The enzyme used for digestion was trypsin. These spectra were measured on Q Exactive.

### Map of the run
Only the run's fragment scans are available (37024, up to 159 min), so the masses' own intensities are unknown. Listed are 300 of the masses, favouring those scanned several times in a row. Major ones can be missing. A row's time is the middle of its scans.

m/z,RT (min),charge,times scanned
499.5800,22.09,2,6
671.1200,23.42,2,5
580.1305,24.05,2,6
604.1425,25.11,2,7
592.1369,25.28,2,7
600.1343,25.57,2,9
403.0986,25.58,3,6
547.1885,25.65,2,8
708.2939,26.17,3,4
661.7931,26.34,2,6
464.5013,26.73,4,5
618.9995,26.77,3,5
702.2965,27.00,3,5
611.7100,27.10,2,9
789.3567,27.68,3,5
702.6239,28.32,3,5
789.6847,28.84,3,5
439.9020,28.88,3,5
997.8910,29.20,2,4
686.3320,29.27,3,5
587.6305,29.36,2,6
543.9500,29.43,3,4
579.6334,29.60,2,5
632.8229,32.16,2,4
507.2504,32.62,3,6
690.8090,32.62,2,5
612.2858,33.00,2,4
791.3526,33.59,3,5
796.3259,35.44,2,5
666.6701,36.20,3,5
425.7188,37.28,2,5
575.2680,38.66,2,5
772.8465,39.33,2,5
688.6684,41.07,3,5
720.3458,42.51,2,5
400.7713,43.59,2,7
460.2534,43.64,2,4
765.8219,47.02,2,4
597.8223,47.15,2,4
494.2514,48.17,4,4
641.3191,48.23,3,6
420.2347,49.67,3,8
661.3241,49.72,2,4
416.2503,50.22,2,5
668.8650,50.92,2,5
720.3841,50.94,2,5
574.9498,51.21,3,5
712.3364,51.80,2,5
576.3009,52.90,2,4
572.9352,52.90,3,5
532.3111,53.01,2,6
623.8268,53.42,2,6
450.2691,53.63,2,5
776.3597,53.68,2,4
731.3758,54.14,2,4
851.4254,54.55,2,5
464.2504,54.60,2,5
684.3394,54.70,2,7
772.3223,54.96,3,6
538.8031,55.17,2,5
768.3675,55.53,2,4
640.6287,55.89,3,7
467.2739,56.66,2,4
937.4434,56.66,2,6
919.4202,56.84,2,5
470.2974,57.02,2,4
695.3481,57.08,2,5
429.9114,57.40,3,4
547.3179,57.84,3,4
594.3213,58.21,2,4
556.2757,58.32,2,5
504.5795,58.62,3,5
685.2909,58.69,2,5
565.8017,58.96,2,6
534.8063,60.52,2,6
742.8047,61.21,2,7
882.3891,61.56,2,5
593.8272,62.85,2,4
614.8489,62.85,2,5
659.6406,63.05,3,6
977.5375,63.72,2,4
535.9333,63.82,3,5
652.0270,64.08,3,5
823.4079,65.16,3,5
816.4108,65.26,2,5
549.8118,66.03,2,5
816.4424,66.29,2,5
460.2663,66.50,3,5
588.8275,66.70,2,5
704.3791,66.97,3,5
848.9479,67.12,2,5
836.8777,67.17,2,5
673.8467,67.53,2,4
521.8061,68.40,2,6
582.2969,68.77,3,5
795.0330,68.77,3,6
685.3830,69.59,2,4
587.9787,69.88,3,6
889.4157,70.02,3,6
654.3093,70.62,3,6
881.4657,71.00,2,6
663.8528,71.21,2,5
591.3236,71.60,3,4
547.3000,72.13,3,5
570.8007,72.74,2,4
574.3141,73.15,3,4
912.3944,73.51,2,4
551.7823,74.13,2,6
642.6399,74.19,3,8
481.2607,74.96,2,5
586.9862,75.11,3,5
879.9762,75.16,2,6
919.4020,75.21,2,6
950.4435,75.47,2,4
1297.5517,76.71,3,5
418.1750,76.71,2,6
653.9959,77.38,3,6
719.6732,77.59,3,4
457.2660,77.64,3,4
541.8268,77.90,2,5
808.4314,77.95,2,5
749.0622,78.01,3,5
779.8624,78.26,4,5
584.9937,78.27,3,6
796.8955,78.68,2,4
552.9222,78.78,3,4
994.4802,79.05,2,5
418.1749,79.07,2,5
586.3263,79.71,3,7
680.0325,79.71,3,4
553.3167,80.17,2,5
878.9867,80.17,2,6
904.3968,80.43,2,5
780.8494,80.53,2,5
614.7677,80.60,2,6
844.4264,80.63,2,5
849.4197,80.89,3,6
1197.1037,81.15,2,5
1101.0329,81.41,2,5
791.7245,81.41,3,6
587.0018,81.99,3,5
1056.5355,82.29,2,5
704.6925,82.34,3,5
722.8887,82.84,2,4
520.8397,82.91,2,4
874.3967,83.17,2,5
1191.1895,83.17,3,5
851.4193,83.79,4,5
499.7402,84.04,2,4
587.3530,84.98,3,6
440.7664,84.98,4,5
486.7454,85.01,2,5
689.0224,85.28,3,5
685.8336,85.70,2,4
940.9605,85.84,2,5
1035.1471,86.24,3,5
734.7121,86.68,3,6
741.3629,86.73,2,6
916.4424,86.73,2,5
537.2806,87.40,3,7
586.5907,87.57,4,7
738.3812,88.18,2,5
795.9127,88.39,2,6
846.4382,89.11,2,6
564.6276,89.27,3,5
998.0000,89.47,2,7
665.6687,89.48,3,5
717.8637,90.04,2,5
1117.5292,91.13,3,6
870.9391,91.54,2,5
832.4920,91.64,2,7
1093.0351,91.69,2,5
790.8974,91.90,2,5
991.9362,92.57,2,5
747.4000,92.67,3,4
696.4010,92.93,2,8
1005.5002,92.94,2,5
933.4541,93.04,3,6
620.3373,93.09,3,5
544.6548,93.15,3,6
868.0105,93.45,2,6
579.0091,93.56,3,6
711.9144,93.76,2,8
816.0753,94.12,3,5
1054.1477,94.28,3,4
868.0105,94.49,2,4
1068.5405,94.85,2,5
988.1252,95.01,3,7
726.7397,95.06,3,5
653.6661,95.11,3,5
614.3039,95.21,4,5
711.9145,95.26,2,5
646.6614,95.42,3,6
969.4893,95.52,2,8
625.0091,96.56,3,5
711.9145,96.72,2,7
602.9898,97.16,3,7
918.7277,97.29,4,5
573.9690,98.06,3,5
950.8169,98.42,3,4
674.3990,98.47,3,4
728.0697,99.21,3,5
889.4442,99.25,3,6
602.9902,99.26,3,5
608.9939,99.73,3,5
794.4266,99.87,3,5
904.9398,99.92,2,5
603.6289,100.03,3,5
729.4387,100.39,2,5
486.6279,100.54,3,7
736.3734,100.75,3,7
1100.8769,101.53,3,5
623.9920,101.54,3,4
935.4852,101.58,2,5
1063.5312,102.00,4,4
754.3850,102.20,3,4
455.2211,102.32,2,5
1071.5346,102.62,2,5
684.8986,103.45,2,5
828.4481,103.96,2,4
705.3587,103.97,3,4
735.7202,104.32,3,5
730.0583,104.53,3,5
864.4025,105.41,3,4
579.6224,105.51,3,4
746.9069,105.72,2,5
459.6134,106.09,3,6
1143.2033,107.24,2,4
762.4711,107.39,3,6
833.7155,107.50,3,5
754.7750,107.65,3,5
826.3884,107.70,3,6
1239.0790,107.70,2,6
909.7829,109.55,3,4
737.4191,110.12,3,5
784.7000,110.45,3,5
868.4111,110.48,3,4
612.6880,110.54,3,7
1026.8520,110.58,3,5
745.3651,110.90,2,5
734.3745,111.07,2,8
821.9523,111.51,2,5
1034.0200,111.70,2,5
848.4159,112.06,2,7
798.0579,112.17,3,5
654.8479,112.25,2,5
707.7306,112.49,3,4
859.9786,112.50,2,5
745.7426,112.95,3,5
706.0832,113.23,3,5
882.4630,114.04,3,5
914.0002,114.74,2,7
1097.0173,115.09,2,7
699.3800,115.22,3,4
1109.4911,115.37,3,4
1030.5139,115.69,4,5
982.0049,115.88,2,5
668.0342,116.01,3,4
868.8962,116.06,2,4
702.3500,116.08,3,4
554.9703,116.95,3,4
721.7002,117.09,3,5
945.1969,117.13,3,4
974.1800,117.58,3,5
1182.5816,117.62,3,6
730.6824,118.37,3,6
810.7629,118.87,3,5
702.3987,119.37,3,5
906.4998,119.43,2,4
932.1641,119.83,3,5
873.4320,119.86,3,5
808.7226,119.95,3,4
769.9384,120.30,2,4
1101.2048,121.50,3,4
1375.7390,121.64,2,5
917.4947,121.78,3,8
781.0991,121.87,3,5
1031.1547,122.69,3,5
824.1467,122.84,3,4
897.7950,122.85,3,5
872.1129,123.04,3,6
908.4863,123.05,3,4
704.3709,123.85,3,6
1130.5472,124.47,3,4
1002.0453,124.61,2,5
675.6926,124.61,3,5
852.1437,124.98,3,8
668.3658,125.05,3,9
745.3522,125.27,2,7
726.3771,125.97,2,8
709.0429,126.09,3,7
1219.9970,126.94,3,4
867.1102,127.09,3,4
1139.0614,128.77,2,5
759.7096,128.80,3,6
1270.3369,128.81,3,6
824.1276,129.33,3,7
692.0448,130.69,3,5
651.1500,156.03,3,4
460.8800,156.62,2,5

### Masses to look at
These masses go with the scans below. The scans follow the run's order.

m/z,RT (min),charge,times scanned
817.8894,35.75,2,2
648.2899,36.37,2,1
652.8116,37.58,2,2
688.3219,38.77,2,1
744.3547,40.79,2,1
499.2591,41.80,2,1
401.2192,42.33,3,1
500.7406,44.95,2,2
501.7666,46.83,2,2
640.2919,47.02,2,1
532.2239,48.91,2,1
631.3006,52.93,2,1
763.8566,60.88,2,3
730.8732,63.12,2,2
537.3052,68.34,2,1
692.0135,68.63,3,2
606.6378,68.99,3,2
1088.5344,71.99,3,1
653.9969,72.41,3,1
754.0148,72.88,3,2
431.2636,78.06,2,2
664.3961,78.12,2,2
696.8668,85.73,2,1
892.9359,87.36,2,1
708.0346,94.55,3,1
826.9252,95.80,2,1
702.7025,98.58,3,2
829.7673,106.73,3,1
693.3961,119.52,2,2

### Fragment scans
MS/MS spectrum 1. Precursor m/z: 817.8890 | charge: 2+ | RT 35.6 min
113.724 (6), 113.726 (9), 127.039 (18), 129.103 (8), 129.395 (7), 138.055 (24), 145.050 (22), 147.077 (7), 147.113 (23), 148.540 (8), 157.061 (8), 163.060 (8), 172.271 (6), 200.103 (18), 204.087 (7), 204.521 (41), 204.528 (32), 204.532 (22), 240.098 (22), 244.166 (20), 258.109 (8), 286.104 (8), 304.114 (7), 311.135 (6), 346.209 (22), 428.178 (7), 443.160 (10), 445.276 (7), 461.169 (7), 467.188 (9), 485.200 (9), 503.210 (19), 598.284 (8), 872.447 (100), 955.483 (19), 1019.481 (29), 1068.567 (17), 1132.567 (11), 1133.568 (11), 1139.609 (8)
Best hit: SSEQAIM(ox)PSNEVAQK - confident, 99%
Annotated peaks:
872.45,y8
1019.48,y9
147.11,y1
346.21,y3
240.10,EQ-H2O internal
955.48,y9-CH4SO
503.21,b5
200.10,QA internal
1068.57,y10-CH4SO
1133.57,y10 iso1
1132.57,y10
485.20,b5-H2O
286.10,b3-H2O
1139.61,y11-CH4SO
598.28,b6-H2O
129.10,y1-H2O
157.06,b2-H2O
258.11,EQ internal
147.08,a2
445.28,y4
304.11,b3
428.18,PSNE internal

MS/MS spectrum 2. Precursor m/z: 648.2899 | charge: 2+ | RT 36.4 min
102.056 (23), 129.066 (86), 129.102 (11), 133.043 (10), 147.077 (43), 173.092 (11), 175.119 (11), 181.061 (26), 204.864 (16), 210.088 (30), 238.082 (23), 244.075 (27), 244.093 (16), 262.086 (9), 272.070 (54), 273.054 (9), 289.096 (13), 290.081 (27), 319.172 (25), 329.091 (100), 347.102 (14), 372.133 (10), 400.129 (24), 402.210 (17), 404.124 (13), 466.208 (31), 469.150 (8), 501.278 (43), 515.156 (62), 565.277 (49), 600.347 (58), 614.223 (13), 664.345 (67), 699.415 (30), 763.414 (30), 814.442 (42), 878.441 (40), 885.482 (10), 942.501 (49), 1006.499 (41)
Best hit: EC(cam)GADVVVM(ox)GSR - confident, 99%
Annotated peaks:
329.09,b3-H2O
129.07,GA internal
664.35,y6
515.16,b5-H2O
600.35,y6-CH4SO
272.07,b2-H2O
565.28,y5
942.50,y10-CH4SO
501.28,y5-CH4SO
814.44,y8-CH4SO
1006.50,y10
878.44,y8
466.21,y4
763.41,y7
699.42,y7-CH4SO
290.08,b2
319.17,y3
400.13,b4-H2O
102.06,a1
402.21,y4-CH4SO
244.09,GAD internal
347.10,b3
404.12,C(cam)GAD internal
614.22,b6-H2O
289.10,C(cam)GA internal
175.12,y1
133.04,Imm-C(cam)
885.48,y9-CH4SO
262.09,a2

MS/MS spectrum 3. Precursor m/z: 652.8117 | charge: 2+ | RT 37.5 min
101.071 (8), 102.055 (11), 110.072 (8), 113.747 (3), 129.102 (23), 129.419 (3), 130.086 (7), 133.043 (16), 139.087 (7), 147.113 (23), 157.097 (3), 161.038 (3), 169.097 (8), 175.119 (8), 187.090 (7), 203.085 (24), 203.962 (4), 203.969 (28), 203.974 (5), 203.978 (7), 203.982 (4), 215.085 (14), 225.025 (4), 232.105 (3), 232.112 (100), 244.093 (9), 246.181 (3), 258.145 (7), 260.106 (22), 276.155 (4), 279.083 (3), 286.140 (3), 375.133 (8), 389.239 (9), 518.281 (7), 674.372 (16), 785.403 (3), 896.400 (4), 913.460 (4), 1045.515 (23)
Best hit: C(cam)VDQQGVEIEK - confident, 99%
Annotated peaks:
232.11,a2
1045.52,y9
147.11,y1
129.10,y1-H2O
260.11,b2
133.04,a1
674.37,y6
102.06,Imm-E
244.09,DQ internal
389.24,y3
375.13,b3
101.07,Imm-Q
518.28,y4
130.09,y1-NH3
258.15,y2-H2O
276.16,y2
913.46,y8-NH3
286.14,GVE internal
157.10,GV internal
785.40,y7-NH3

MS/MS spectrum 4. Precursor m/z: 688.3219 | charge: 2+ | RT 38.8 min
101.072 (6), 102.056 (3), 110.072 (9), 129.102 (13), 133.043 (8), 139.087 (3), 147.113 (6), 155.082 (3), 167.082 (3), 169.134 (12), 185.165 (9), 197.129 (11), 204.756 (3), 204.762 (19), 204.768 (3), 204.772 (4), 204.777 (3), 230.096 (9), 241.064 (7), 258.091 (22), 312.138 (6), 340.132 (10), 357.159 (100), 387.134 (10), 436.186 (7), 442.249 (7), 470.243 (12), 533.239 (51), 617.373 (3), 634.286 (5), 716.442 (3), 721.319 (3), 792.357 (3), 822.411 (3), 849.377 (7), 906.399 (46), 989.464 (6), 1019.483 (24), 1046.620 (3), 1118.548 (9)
Best hit: C(cam)PVIGGASTPC(cam)EK - confident, 99%
Annotated peaks:
357.16,b3
533.24,y4
906.40,y9
1019.48,y10
258.09,b2
129.10,y1-H2O
470.24,b4
169.13,PV-CO internal
197.13,PV internal
387.13,PC(cam)E internal
230.10,a2
1118.55,y11
133.04,a1
442.25,a4
436.19,y3
849.38,y8
147.11,y1
634.29,y5
102.06,Imm-E
721.32,y6
792.36,y7

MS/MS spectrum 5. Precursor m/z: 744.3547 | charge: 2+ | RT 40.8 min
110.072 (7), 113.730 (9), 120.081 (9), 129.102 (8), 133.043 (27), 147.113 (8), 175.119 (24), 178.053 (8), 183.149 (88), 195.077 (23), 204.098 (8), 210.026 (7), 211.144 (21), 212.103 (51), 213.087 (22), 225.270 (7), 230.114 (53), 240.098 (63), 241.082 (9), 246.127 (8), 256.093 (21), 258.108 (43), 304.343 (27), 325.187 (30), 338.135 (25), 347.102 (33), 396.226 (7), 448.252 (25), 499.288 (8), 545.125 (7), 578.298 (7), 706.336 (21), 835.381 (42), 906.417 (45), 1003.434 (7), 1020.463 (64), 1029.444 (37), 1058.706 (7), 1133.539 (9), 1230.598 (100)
Best hit: QEPLNAEEESSVR - confident, 99%
Annotated peaks:
1230.60,y11
183.15,PL-CO internal
1020.46,y9
240.10,b2-H2O
230.11,a2
906.42,y8
258.11,b2
835.38,y7
325.19,PLN internal
448.25,y4
338.14,b3-NH3
175.12,y1
211.14,PL internal
706.34,y6
241.08,b2-NH3
1133.54,y10
396.23,PLNA internal
1003.43,y9-NH3

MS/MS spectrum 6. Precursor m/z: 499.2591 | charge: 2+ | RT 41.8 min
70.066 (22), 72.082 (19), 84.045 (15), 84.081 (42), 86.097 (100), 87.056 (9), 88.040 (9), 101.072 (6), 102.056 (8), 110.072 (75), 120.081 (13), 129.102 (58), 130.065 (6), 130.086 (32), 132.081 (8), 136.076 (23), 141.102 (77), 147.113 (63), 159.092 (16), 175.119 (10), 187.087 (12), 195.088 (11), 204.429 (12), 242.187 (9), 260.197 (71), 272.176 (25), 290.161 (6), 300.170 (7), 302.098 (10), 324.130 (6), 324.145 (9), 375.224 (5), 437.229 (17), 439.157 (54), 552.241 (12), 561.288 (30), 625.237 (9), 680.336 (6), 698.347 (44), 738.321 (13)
Best hit: LWHGEDLK - confident, 99%
Annotated peaks:
86.10,Imm-L/I
110.07,Imm-H
260.20,y2
147.11,y1
129.10,y1-H2O
439.16,HGED internal
698.35,y6
84.08,Imm-K-NH3
130.09,y1-NH3
561.29,y5
272.18,a2
437.23,b3
159.09,Imm-W
84.05,Imm-E-H2O
738.32,b6
195.09,HG internal
302.10,GED internal
242.19,y2-H2O
324.15,WH internal
88.04,Imm-D
102.06,Imm-E
300.17,b2
324.13,HGE internal
680.34,y6-H2O
375.22,y3

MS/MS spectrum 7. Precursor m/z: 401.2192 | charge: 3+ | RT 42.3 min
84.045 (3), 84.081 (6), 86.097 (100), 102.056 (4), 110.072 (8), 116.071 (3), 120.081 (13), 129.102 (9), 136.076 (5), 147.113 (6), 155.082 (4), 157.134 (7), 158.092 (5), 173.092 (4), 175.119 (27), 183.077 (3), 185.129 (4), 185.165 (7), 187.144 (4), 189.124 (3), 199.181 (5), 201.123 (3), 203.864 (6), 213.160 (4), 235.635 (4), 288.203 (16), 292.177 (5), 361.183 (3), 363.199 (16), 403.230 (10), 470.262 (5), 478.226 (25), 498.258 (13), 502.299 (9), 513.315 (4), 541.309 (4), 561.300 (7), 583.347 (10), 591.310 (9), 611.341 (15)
Best hit: HRGFLIDTSR - confident, 99%
Annotated peaks:
86.10,Imm-L/I
175.12,y1
478.23,y4
363.20,y3
611.34,b5
498.26,b4
120.08,Imm-F
583.35,a5
591.31,y5
110.07,Imm-H
470.26,a4
158.09,y1-NH3

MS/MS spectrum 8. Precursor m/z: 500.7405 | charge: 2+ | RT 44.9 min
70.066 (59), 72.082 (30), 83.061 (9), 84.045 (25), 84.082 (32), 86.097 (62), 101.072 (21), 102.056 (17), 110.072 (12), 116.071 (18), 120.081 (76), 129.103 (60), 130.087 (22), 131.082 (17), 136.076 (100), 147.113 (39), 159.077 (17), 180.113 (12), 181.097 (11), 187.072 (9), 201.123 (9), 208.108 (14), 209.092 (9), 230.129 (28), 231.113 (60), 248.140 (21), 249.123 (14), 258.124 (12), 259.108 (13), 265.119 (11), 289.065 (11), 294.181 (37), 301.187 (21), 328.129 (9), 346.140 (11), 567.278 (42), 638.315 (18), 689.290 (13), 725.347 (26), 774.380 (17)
Best hit: QFSAGSEFK - confident, 99%
Annotated peaks:
120.08,Imm-F
129.10,y1-H2O
567.28,y5
147.11,y1
294.18,y2
84.08,Imm-K-NH3
725.35,y7
84.05,Imm-E-H2O
130.09,y1-NH3
101.07,a1
248.14,a2
638.32,y6
102.06,Imm-E
259.11,b2-NH3
689.29,b7-H2O
258.12,b2-H2O
346.14,b3-NH3

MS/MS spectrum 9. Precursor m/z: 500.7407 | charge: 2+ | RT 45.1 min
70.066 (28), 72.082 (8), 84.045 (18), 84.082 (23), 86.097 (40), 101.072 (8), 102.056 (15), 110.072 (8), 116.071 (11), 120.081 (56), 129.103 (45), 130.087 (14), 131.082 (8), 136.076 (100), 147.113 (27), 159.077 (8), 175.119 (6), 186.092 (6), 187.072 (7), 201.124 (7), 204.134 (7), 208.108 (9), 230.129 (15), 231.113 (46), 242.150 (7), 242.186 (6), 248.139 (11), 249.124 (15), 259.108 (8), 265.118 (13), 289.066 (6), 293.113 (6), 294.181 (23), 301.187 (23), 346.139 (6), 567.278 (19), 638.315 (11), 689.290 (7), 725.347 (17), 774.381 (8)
Same precursor as scan 8 and at about the same time. Recurring here: that scan's y1, y2, y5, y6 and y7.
Best hit: QFSAGSEFK - confident, 99%
Annotated peaks:
120.08,Imm-F
129.10,y1-H2O
147.11,y1
84.08,Imm-K-NH3
294.18,y2
567.28,y5
84.05,Imm-E-H2O
725.35,y7
102.06,Imm-E
130.09,y1-NH3
638.32,y6
248.14,a2
101.07,a1
259.11,b2-NH3
689.29,b7-H2O
346.14,b3-NH3

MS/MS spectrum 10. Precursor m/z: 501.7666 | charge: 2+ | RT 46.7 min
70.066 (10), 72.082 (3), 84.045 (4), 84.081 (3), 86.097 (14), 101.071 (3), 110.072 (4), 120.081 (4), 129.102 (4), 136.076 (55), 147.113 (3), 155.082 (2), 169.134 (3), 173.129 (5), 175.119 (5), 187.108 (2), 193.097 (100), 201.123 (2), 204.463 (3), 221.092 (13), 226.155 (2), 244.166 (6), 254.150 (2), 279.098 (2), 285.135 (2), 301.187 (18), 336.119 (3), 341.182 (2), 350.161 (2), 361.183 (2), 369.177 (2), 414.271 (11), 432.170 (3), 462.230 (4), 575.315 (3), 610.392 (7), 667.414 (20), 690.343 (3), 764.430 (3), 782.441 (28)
Best hit: GYDGPVLGPK - confident, 99%
Annotated peaks:
193.10,a2
136.08,Imm-Y
782.44,y8
667.41,y7
301.19,y3
86.10,Imm-L/I
221.09,b2
414.27,y4
70.07,Imm-P
610.39,y6
244.17,y2
129.10,y1-H2O
72.08,Imm-V
336.12,b3
147.11,y1
84.08,Imm-K-NH3
764.43,y8-H2O
279.10,YD internal
155.08,GP internal
369.18,DGPV internal
254.15,GPV internal
226.16,y2-H2O
Probable second peptide in the scan: HFM(ox)PSAQDLTADR/3 at m/z 502.23, with y1 175.12, b2 285.14, y3 361.18, b3 432.17, y4 462.23, y5 575.32, y6 690.34

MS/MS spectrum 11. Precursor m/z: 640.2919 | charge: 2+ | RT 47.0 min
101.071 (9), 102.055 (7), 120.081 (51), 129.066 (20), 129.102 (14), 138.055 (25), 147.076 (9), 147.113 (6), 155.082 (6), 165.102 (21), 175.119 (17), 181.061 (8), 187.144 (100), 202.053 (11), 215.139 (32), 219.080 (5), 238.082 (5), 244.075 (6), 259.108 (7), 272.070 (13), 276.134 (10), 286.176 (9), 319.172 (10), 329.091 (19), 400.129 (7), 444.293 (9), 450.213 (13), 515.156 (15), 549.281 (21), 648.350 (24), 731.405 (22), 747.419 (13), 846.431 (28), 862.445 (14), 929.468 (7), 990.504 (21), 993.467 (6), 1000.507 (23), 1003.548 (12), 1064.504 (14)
Relative to scan 2, this peptide measures about 16.00 Da lighter. The peaks in common include scan 2's y1 and y3. Shifted by that mass: scan 2's y4 to 450.21, y5 to 549.28, y6 to 648.35, y7 to 747.42, y8 to 862.45.
Best hit: EC(cam)GADVVVMGSR - confident, 99%
Annotated peaks:
648.35,y6
549.28,y5
990.50,y10
329.09,b3-H2O
175.12,y1
515.16,b5-H2O
862.45,y8
747.42,y7
272.07,b2-H2O
450.21,y4
319.17,y3
400.13,b4-H2O
102.06,a1

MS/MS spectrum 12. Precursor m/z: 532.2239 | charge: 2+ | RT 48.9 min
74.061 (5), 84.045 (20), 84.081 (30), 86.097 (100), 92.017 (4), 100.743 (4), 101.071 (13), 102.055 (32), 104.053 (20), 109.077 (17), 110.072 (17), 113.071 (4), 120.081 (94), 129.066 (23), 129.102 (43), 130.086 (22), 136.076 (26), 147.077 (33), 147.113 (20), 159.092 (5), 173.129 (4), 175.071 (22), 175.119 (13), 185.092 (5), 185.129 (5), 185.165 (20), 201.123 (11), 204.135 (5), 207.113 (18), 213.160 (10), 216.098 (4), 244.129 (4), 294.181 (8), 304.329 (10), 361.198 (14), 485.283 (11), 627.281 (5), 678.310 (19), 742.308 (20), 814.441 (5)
Best hit: SSFDM(ox)DAFK - confident, 99%
Annotated peaks:
120.08,Imm-F
129.10,y1-H2O
147.08,a2
84.08,Imm-K-NH3
130.09,y1-NH3
175.07,b2
104.05,Imm-M
147.11,y1
742.31,y6
678.31,y6-CH4SO
294.18,y2
627.28,y5

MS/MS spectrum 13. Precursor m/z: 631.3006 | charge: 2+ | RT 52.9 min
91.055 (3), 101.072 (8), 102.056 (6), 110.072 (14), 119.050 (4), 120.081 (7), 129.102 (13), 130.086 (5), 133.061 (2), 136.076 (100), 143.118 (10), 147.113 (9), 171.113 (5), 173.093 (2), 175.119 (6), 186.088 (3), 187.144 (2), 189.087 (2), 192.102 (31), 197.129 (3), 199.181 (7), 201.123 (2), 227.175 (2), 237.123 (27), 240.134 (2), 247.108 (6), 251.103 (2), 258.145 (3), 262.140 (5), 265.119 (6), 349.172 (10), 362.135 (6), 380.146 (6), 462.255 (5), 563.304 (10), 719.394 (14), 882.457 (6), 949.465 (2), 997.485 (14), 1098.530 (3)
Best hit: YTDYGVTLSDK - confident, 99%
Annotated peaks:
136.08,Imm-Y
237.12,a2
719.39,y7
997.49,y9
129.10,y1-H2O
349.17,y3
563.30,y5
147.11,y1
882.46,y8
247.11,b2-H2O
380.15,b3
362.14,b3-H2O
265.12,b2
130.09,y1-NH3
462.26,y4
262.14,y2
1098.53,y10
258.15,GVT internal
201.12,VT internal
240.13,GVT-H2O internal

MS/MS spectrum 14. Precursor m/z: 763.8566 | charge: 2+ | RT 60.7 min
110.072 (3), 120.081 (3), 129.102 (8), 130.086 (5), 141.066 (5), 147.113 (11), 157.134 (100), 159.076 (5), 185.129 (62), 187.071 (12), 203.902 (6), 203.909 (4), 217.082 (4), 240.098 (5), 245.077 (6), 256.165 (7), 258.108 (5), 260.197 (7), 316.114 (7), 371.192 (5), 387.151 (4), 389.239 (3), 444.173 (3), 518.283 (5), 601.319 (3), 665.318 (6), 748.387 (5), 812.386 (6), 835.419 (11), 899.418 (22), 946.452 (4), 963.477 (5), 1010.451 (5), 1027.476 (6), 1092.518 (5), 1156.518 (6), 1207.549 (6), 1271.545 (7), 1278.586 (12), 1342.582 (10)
Best hit: AIADEQSFM(ox)EELK - confident, 99%
Annotated peaks:
157.13,a2
185.13,b2
899.42,y7
1278.59,y11-CH4SO
187.07,AD internal
835.42,y7-CH4SO
147.11,y1
1342.58,y11
129.10,y1-H2O
260.20,y2
256.17,b3
1271.55,y10
316.11,ADE internal
1027.48,y8
1207.55,y10-CH4SO
812.39,y6
665.32,y5
245.08,DE internal
1156.52,y9
1010.45,y8-NH3
371.19,b4
130.09,y1-NH3
748.39,y6-CH4SO
258.11,EQ internal
518.28,y4
159.08,AD-CO internal
1092.52,y9-CH4SO
240.10,EQ-H2O internal
963.48,y8-CH4SO
217.08,DE-CO internal
601.32,y5-CH4SO
444.17,ADEQ internal
389.24,y3
120.08,Imm-F

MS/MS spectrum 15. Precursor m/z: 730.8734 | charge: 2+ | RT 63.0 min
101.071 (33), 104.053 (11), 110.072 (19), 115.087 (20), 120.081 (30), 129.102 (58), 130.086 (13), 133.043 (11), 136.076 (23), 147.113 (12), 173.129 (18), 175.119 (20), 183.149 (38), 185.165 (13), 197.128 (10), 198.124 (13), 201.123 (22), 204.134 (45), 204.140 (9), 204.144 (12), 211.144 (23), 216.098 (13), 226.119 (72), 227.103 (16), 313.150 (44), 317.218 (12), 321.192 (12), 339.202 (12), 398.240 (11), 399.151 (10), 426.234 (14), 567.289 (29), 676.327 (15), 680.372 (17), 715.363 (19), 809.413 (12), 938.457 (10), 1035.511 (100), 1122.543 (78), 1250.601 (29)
Best hit: LPQSPEEIGTSFR - confident, 99%
Annotated peaks:
1035.51,y9
1122.54,y10
226.12,PQ internal
313.15,PQS internal
183.15,a2
101.07,Imm-Q
120.08,Imm-F
567.29,y5
1250.60,y11
211.14,b2
175.12,y1
680.37,y6
227.10,PE internal
426.23,b4
216.10,QS internal
198.12,PQ-CO internal
339.20,b3
321.19,b3-H2O
809.41,y7
398.24,a4
938.46,y8

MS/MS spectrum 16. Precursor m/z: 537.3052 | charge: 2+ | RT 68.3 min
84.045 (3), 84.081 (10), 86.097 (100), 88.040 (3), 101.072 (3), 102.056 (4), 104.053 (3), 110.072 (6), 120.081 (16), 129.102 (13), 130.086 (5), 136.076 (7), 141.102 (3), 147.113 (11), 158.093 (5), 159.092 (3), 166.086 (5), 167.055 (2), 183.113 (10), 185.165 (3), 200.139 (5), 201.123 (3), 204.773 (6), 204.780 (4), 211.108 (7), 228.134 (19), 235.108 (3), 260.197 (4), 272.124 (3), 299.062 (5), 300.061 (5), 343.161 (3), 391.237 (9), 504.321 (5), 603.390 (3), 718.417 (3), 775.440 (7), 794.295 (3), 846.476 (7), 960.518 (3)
Best hit: LNAGDVIMLK - confident, 99%
Annotated peaks:
86.10,Imm-L/I
228.13,b2
129.10,y1-H2O
147.11,y1
84.08,Imm-K-NH3
391.24,y3
846.48,y8
211.11,b2-NH3
775.44,y7
130.09,y1-NH3
504.32,y4
200.14,a2
260.20,y2
104.05,Imm-M
718.42,y6
88.04,Imm-D
272.12,GDV internal
603.39,y5
960.52,y9
343.16,AGDV internal

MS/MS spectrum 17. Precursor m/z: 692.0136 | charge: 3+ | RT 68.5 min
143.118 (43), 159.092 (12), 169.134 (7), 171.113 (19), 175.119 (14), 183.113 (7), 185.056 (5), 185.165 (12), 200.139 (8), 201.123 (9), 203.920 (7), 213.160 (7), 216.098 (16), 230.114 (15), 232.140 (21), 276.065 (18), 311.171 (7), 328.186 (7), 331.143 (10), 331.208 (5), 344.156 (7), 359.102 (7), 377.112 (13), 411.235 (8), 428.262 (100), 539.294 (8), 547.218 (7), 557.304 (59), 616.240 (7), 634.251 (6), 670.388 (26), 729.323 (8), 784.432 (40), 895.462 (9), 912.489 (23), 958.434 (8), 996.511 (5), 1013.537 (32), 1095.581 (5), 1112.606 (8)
Best hit: AVC(cam)DTSLSQVTQNIEPVGR - confident, 99%
Annotated peaks:
428.26,y4
557.30,y5
143.12,a2
784.43,y7
1013.54,y9
670.39,y6
912.49,y8
232.14,y2
171.11,b2
276.07,C(cam)D internal
216.10,SQ internal
230.11,TQ internal
175.12,y1
377.11,C(cam)DT internal
331.14,b3
895.46,y8-NH3
201.12,SL internal
1112.61,y10
729.32,b7-H2O
411.24,y4-NH3
539.29,y5-H2O
616.24,b6-H2O
359.10,C(cam)DT-H2O internal
344.16,TQN internal
547.22,b5
183.11,SL-H2O internal
634.25,b6
1095.58,y10-NH3
996.51,y9-NH3
331.21,y3

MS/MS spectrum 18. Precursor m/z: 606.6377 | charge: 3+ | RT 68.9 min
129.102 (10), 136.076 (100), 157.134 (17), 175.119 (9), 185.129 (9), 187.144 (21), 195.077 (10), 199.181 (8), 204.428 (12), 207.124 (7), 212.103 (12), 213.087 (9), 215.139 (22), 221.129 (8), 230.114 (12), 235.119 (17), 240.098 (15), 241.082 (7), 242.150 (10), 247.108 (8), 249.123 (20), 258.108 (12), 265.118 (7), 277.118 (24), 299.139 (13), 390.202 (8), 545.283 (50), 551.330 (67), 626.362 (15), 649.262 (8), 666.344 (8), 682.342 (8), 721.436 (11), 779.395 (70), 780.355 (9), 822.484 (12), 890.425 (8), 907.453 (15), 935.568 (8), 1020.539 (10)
Best hit: QEYYTLIQPHPSWR - confident, 99%
Annotated peaks:
136.08,Imm-Y
779.40,y6
545.28,y4
215.14,TL internal
187.14,TL-CO internal
235.12,PH internal
907.45,y7
240.10,b2-H2O
230.11,a2
258.11,b2
1020.54,y8
242.15,IQ internal
780.36,b6-H2O
175.12,y1
247.11,YT-H2O internal
682.34,y5
890.43,y7-NH3
390.20,y6++
207.12,PH-CO internal
241.08,b2-NH3
265.12,YT internal

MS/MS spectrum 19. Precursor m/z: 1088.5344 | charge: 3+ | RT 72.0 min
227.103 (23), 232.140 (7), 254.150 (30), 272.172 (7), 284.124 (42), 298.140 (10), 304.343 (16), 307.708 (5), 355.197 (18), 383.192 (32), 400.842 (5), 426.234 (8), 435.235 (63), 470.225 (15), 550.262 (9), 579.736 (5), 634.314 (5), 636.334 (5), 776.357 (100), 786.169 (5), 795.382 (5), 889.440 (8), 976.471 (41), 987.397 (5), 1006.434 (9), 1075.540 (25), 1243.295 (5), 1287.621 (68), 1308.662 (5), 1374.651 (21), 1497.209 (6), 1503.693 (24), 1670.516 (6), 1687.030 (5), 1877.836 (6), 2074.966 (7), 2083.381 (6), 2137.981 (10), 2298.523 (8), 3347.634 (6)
Best hit: VTAPEGVSTVGKPYGM(ox)GLESPDVSLPEDYPR - fairly confident, 90%
Annotated peaks:
776.36,y6
1287.62,y11
435.24,y3
284.12,PEG internal
976.47,y8
383.19,PEGV internal
254.15,b3-H2O
1075.54,y9
1503.69,y13
227.10,PE internal
1374.65,y12
470.23,PEGVS internal
2137.98,y19
298.14,APE internal
550.26,y4
889.44,y7
272.17,y2
636.33,b7-H2O

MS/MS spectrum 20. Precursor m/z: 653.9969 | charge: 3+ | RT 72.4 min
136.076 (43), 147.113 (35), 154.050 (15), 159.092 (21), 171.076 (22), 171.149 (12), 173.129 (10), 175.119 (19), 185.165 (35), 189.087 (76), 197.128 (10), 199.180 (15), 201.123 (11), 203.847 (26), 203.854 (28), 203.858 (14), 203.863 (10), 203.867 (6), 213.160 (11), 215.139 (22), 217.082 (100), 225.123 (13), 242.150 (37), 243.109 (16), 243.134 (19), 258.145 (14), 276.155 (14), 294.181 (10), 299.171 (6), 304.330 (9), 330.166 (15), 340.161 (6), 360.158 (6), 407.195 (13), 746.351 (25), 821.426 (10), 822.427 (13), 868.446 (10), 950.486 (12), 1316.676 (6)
Best hit: SEIQWFGRPLPNQMEK - fairly confident, 90%
Annotated peaks:
217.08,b2
189.09,a2
242.15,IQ internal
147.11,y1
746.35,y6
215.14,EI-CO internal
159.09,Imm-W
243.13,EI internal
243.11,NQ internal
330.17,b3
276.16,y2
258.15,y2-H2O
225.12,EI-H2O internal
407.20,y3
1316.68,y11
340.16,PNQ internal

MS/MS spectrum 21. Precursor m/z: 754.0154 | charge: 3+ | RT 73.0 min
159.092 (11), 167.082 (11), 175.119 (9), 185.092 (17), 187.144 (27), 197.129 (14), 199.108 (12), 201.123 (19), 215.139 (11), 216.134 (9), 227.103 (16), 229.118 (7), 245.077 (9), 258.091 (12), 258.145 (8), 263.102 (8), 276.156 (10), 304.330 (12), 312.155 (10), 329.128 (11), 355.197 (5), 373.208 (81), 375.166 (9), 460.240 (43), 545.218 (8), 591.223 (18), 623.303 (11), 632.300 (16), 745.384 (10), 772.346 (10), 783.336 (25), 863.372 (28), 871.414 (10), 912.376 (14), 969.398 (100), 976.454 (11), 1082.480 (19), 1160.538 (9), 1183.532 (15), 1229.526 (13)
Best hit: GSKPC(cam)AFDLTTLGEC(cam)YSPEK - confident, 99%
Annotated peaks:
969.40,y8
373.21,y3
460.24,y4
863.37,b8
187.14,LT-CO internal
783.34,y6
1082.48,y9
201.12,DL-CO internal
591.22,PC(cam)AFD internal
185.09,SP internal
227.10,PE internal
1183.53,y10
197.13,LT-H2O internal
912.38,y7
258.09,PC(cam) internal
199.11,PE-CO internal
329.13,PC(cam)A internal
976.45,b9
215.14,LT internal
167.08,SP-H2O internal
623.30,y5
312.16,y5++
276.16,y2
1160.54,b11-H2O
216.13,SK internal
263.10,FD internal
258.15,y2-H2O
229.12,DL internal
355.20,y3-H2O

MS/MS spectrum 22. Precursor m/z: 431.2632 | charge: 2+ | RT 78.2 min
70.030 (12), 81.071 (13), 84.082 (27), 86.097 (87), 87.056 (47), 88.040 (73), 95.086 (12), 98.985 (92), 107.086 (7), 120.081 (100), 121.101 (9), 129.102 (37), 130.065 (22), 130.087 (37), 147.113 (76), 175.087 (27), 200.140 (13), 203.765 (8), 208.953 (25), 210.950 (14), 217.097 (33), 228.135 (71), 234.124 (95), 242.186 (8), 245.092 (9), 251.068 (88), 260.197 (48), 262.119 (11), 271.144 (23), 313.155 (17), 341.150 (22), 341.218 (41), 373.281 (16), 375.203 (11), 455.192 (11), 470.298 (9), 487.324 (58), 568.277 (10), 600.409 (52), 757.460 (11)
Best hit: NFLNILK - confident, 99%
Annotated peaks:
120.08,Imm-F
234.12,a2
86.10,Imm-L/I
147.11,y1
228.14,LN internal
487.32,y4
600.41,y5
260.20,y2
87.06,a1
341.22,LNI internal
130.09,y1-NH3
129.10,y1-H2O
84.08,Imm-K-NH3
373.28,y3
200.14,LN-CO internal
262.12,b2
375.20,b3
245.09,b2-NH3
470.30,y4-NH3
242.19,y2-H2O

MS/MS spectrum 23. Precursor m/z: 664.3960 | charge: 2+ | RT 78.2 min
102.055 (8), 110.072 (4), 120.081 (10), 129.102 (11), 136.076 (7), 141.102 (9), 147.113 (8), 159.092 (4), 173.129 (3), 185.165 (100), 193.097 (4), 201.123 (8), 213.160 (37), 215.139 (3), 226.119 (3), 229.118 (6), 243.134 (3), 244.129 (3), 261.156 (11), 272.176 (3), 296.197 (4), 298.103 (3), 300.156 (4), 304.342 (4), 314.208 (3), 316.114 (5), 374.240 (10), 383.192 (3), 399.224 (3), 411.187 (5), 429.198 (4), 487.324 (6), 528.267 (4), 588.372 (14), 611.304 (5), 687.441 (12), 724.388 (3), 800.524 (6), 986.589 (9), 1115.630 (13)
Best hit: LVEGEIVTILNK - confident, 99%
Annotated peaks:
185.17,a2
213.16,b2
588.37,y5
1115.63,y10
687.44,y6
129.10,y1-H2O
261.16,y2
374.24,y3
986.59,y9
102.06,Imm-E
147.11,y1
201.12,VT internal
800.52,y7
487.32,y4
229.12,VE internal
316.11,EGE internal
429.20,EGEI internal
300.16,GEI internal
528.27,b5
215.14,TI internal
314.21,a3
298.10,EGE-H2O internal
399.22,b4
173.13,VT-CO internal
243.13,EI internal
244.13,y2-NH3

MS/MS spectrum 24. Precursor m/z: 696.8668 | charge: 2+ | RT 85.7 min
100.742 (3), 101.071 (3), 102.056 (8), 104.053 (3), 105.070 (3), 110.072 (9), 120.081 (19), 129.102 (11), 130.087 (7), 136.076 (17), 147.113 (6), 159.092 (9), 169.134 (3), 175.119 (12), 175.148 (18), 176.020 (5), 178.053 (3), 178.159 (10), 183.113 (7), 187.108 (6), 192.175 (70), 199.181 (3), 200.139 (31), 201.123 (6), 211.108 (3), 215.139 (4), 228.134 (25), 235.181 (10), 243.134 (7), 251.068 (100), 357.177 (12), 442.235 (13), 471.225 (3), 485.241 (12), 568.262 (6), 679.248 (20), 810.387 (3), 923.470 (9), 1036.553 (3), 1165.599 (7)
Best hit: NLEILIEEYEK - confident, 99%
Annotated peaks:
200.14,a2
228.13,b2
136.08,Imm-Y
357.18,b3
129.10,y1-H2O
923.47,y7
102.06,Imm-E
130.09,y1-NH3
1165.60,y9
147.11,y1
568.26,y4
211.11,b2-NH3
810.39,y6
1036.55,y8

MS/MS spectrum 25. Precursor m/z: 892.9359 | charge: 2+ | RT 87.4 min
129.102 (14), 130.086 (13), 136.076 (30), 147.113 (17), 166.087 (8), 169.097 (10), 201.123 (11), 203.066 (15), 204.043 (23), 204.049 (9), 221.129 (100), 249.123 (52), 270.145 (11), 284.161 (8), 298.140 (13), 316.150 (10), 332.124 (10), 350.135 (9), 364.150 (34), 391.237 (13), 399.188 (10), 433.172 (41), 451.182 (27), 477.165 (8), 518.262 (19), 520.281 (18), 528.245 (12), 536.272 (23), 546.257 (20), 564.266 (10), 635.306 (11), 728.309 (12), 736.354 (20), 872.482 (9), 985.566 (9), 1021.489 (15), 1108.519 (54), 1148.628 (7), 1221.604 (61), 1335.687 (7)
Best hit: TFDSILSEGVTDEMIK - confident, 99%
Annotated peaks:
221.13,a2
1221.60,y11
1108.52,y10
249.12,b2
433.17,b4-H2O
364.15,b3
451.18,b4
536.27,a5
736.35,y6
546.26,b5-H2O
520.28,y4
147.11,y1
1021.49,y9
203.07,DS internal
129.10,y1-H2O
298.14,DSI-H2O internal
130.09,y1-NH3
391.24,y3
201.12,SI internal
635.31,y5
564.27,b5
332.12,FDS-H2O internal
316.15,DSI internal
350.14,FDS internal
477.17,TDEM internal

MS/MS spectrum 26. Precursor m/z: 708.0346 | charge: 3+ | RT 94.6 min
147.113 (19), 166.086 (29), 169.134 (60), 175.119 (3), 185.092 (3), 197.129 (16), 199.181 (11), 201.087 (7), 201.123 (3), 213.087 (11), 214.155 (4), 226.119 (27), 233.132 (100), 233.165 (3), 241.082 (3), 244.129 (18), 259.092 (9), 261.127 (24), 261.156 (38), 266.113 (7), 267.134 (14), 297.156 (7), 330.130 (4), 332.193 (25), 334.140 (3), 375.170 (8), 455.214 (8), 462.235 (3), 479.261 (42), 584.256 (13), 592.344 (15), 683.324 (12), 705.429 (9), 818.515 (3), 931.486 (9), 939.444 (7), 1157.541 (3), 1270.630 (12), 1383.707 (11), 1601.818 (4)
Best hit: M(ox)LNEDELRDATLLIFANK - confident, 99%
Annotated peaks:
233.13,a2
479.26,y4
261.16,y2
332.19,y3
261.13,b2
147.11,y1
244.13,y2-NH3
197.13,b2-CH4SO
592.34,y5
705.43,y6
375.17,b3
462.24,y4-NH3
818.52,y7

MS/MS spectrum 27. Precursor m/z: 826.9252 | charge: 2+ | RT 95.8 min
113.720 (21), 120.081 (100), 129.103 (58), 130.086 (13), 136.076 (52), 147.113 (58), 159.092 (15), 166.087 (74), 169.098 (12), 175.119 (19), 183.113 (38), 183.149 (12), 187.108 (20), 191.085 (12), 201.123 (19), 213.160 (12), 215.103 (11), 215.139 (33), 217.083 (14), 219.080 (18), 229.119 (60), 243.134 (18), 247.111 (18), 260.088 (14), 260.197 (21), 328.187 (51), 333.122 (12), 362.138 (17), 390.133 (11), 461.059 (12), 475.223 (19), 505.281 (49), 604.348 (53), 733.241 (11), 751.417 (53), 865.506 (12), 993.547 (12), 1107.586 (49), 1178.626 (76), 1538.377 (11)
Best hit: LDVM(ox)ANELFVNMLK - confident, 99%
Annotated peaks:
120.08,Imm-F
1178.63,y10
229.12,b2
147.11,y1
129.10,y1-H2O
604.35,y5
751.42,y6
328.19,b3
1107.59,y9
505.28,y4
215.14,EL-CO internal
260.20,y2
187.11,DV-CO internal
201.12,a2
475.22,b4
219.08,M(ox)A internal
243.13,EL internal
247.11,VM(ox) internal
362.14,DVM(ox) internal
130.09,y1-NH3
333.12,M(ox)AN internal
191.09,M(ox)A-CO internal
993.55,y8
215.10,DV internal

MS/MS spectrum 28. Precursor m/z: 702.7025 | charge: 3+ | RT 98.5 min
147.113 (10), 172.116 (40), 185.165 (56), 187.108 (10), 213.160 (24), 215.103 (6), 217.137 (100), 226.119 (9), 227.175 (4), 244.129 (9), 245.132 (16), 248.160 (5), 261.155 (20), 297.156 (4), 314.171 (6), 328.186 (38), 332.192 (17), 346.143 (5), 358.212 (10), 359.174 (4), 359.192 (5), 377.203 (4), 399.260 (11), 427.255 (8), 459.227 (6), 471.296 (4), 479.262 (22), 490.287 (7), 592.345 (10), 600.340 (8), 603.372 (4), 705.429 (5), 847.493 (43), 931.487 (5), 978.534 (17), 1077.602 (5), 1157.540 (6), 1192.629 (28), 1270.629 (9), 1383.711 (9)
Compared with scan 26, this peptide measures about 16.00 Da lighter. The peaks in common include that scan's y1, y2, y3, y4, y5 and y6. Shifted by that mass: scan 26's b2 to 245.13, b3 to 359.17.
Best hit: MLNEDELRDATLLIFANK - fairly confident, 90%
Annotated peaks:
217.14,a2
479.26,y4
261.16,y2
332.19,y3
245.13,b2
399.26,ATLL internal
147.11,y1
592.35,y5
244.13,y2-NH3
705.43,y6
931.49,y16++
359.17,b3

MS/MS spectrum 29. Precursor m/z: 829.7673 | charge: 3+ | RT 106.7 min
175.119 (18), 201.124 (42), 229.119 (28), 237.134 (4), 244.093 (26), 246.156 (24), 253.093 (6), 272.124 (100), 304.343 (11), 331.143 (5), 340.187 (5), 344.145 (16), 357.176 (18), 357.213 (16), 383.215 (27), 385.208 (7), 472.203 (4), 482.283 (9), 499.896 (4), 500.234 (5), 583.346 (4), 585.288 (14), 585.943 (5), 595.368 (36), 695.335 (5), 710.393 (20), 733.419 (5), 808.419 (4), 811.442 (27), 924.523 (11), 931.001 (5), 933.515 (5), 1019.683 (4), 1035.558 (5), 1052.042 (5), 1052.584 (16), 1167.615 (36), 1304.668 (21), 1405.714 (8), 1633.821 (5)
Best hit: GVDLDQLLDLTHDQLTDLVHAR - confident, 99%
Annotated peaks:
272.12,b3
201.12,DL-CO internal
1167.62,y10
595.37,y5
229.12,DL internal
383.22,y3
811.44,y7
244.09,DQ internal
246.16,y2
1304.67,y11
710.39,y6
357.18,LDQ internal
175.12,y1
357.21,a4
344.15,DLD internal
1052.58,y9
924.52,y8
482.28,y4
1405.71,y12
385.21,b4
253.09,HD internal
1633.82,y14
500.23,b5
1035.56,y9-NH3
1052.04,y18++
808.42,y14-H2O++
237.13,VH internal
472.20,DLDQ internal

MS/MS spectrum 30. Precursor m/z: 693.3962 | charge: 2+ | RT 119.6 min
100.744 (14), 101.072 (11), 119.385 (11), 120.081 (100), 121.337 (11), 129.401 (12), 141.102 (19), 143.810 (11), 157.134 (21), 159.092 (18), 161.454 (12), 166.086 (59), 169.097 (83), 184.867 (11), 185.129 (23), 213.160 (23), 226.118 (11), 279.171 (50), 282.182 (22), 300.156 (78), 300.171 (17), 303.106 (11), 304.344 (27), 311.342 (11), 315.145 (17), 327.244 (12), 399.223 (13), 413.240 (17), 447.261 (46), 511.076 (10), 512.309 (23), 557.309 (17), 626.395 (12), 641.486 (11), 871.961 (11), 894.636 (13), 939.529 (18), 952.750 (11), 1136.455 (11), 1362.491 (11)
Best hit: LADLVLWQPALF - confident, 99%
Annotated peaks:
120.08,Imm-F
169.10,PA internal
300.16,b3
166.09,y1
279.17,y2
447.26,y4
512.31,b5
185.13,b2
213.16,LV internal
282.18,PAL internal
157.13,a2
141.10,PA-CO internal
939.53,b8
159.09,Imm-W
315.15,WQ internal
413.24,b4
300.17,LW internal
399.22,ADLV internal
101.07,Imm-Q
226.12,QP internal

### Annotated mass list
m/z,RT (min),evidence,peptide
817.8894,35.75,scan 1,SSEQAIM(ox)PSNEVAQK
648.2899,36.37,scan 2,EC(cam)GADVVVM(ox)GSR
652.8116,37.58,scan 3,C(cam)VDQQGVEIEK
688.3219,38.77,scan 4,C(cam)PVIGGASTPC(cam)EK
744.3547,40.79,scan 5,QEPLNAEEESSVR
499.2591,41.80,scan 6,LWHGEDLK
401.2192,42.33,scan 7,HRGFLIDTSR
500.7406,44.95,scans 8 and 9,QFSAGSEFK
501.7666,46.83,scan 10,GYDGPVLGPK
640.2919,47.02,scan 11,EC(cam)GADVVVMGSR
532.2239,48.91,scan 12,SSFDM(ox)DAFK
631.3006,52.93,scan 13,YTDYGVTLSDK
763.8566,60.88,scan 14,AIADEQSFM(ox)EELK
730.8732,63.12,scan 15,LPQSPEEIGTSFR
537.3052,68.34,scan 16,LNAGDVIMLK
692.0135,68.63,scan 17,AVC(cam)DTSLSQVTQNIEPVGR
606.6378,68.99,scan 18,QEYYTLIQPHPSWR
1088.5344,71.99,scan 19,VTAPEGVSTVGKPYGM(ox)GLESPDVSLPEDYPR
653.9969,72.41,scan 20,SEIQWFGRPLPNQMEK
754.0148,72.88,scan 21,GSKPC(cam)AFDLTTLGEC(cam)YSPEK
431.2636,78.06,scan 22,NFLNILK
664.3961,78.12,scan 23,LVEGEIVTILNK
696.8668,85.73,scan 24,NLEILIEEYEK
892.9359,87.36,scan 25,TFDSILSEGVTDEMIK
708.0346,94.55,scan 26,M(ox)LNEDELRDATLLIFANK
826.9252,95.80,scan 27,LDVM(ox)ANELFVNMLK
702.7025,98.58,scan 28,MLNEDELRDATLLIFANK
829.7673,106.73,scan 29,GVDLDQLLDLTHDQLTDLVHAR
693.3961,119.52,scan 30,LADLVLWQPALF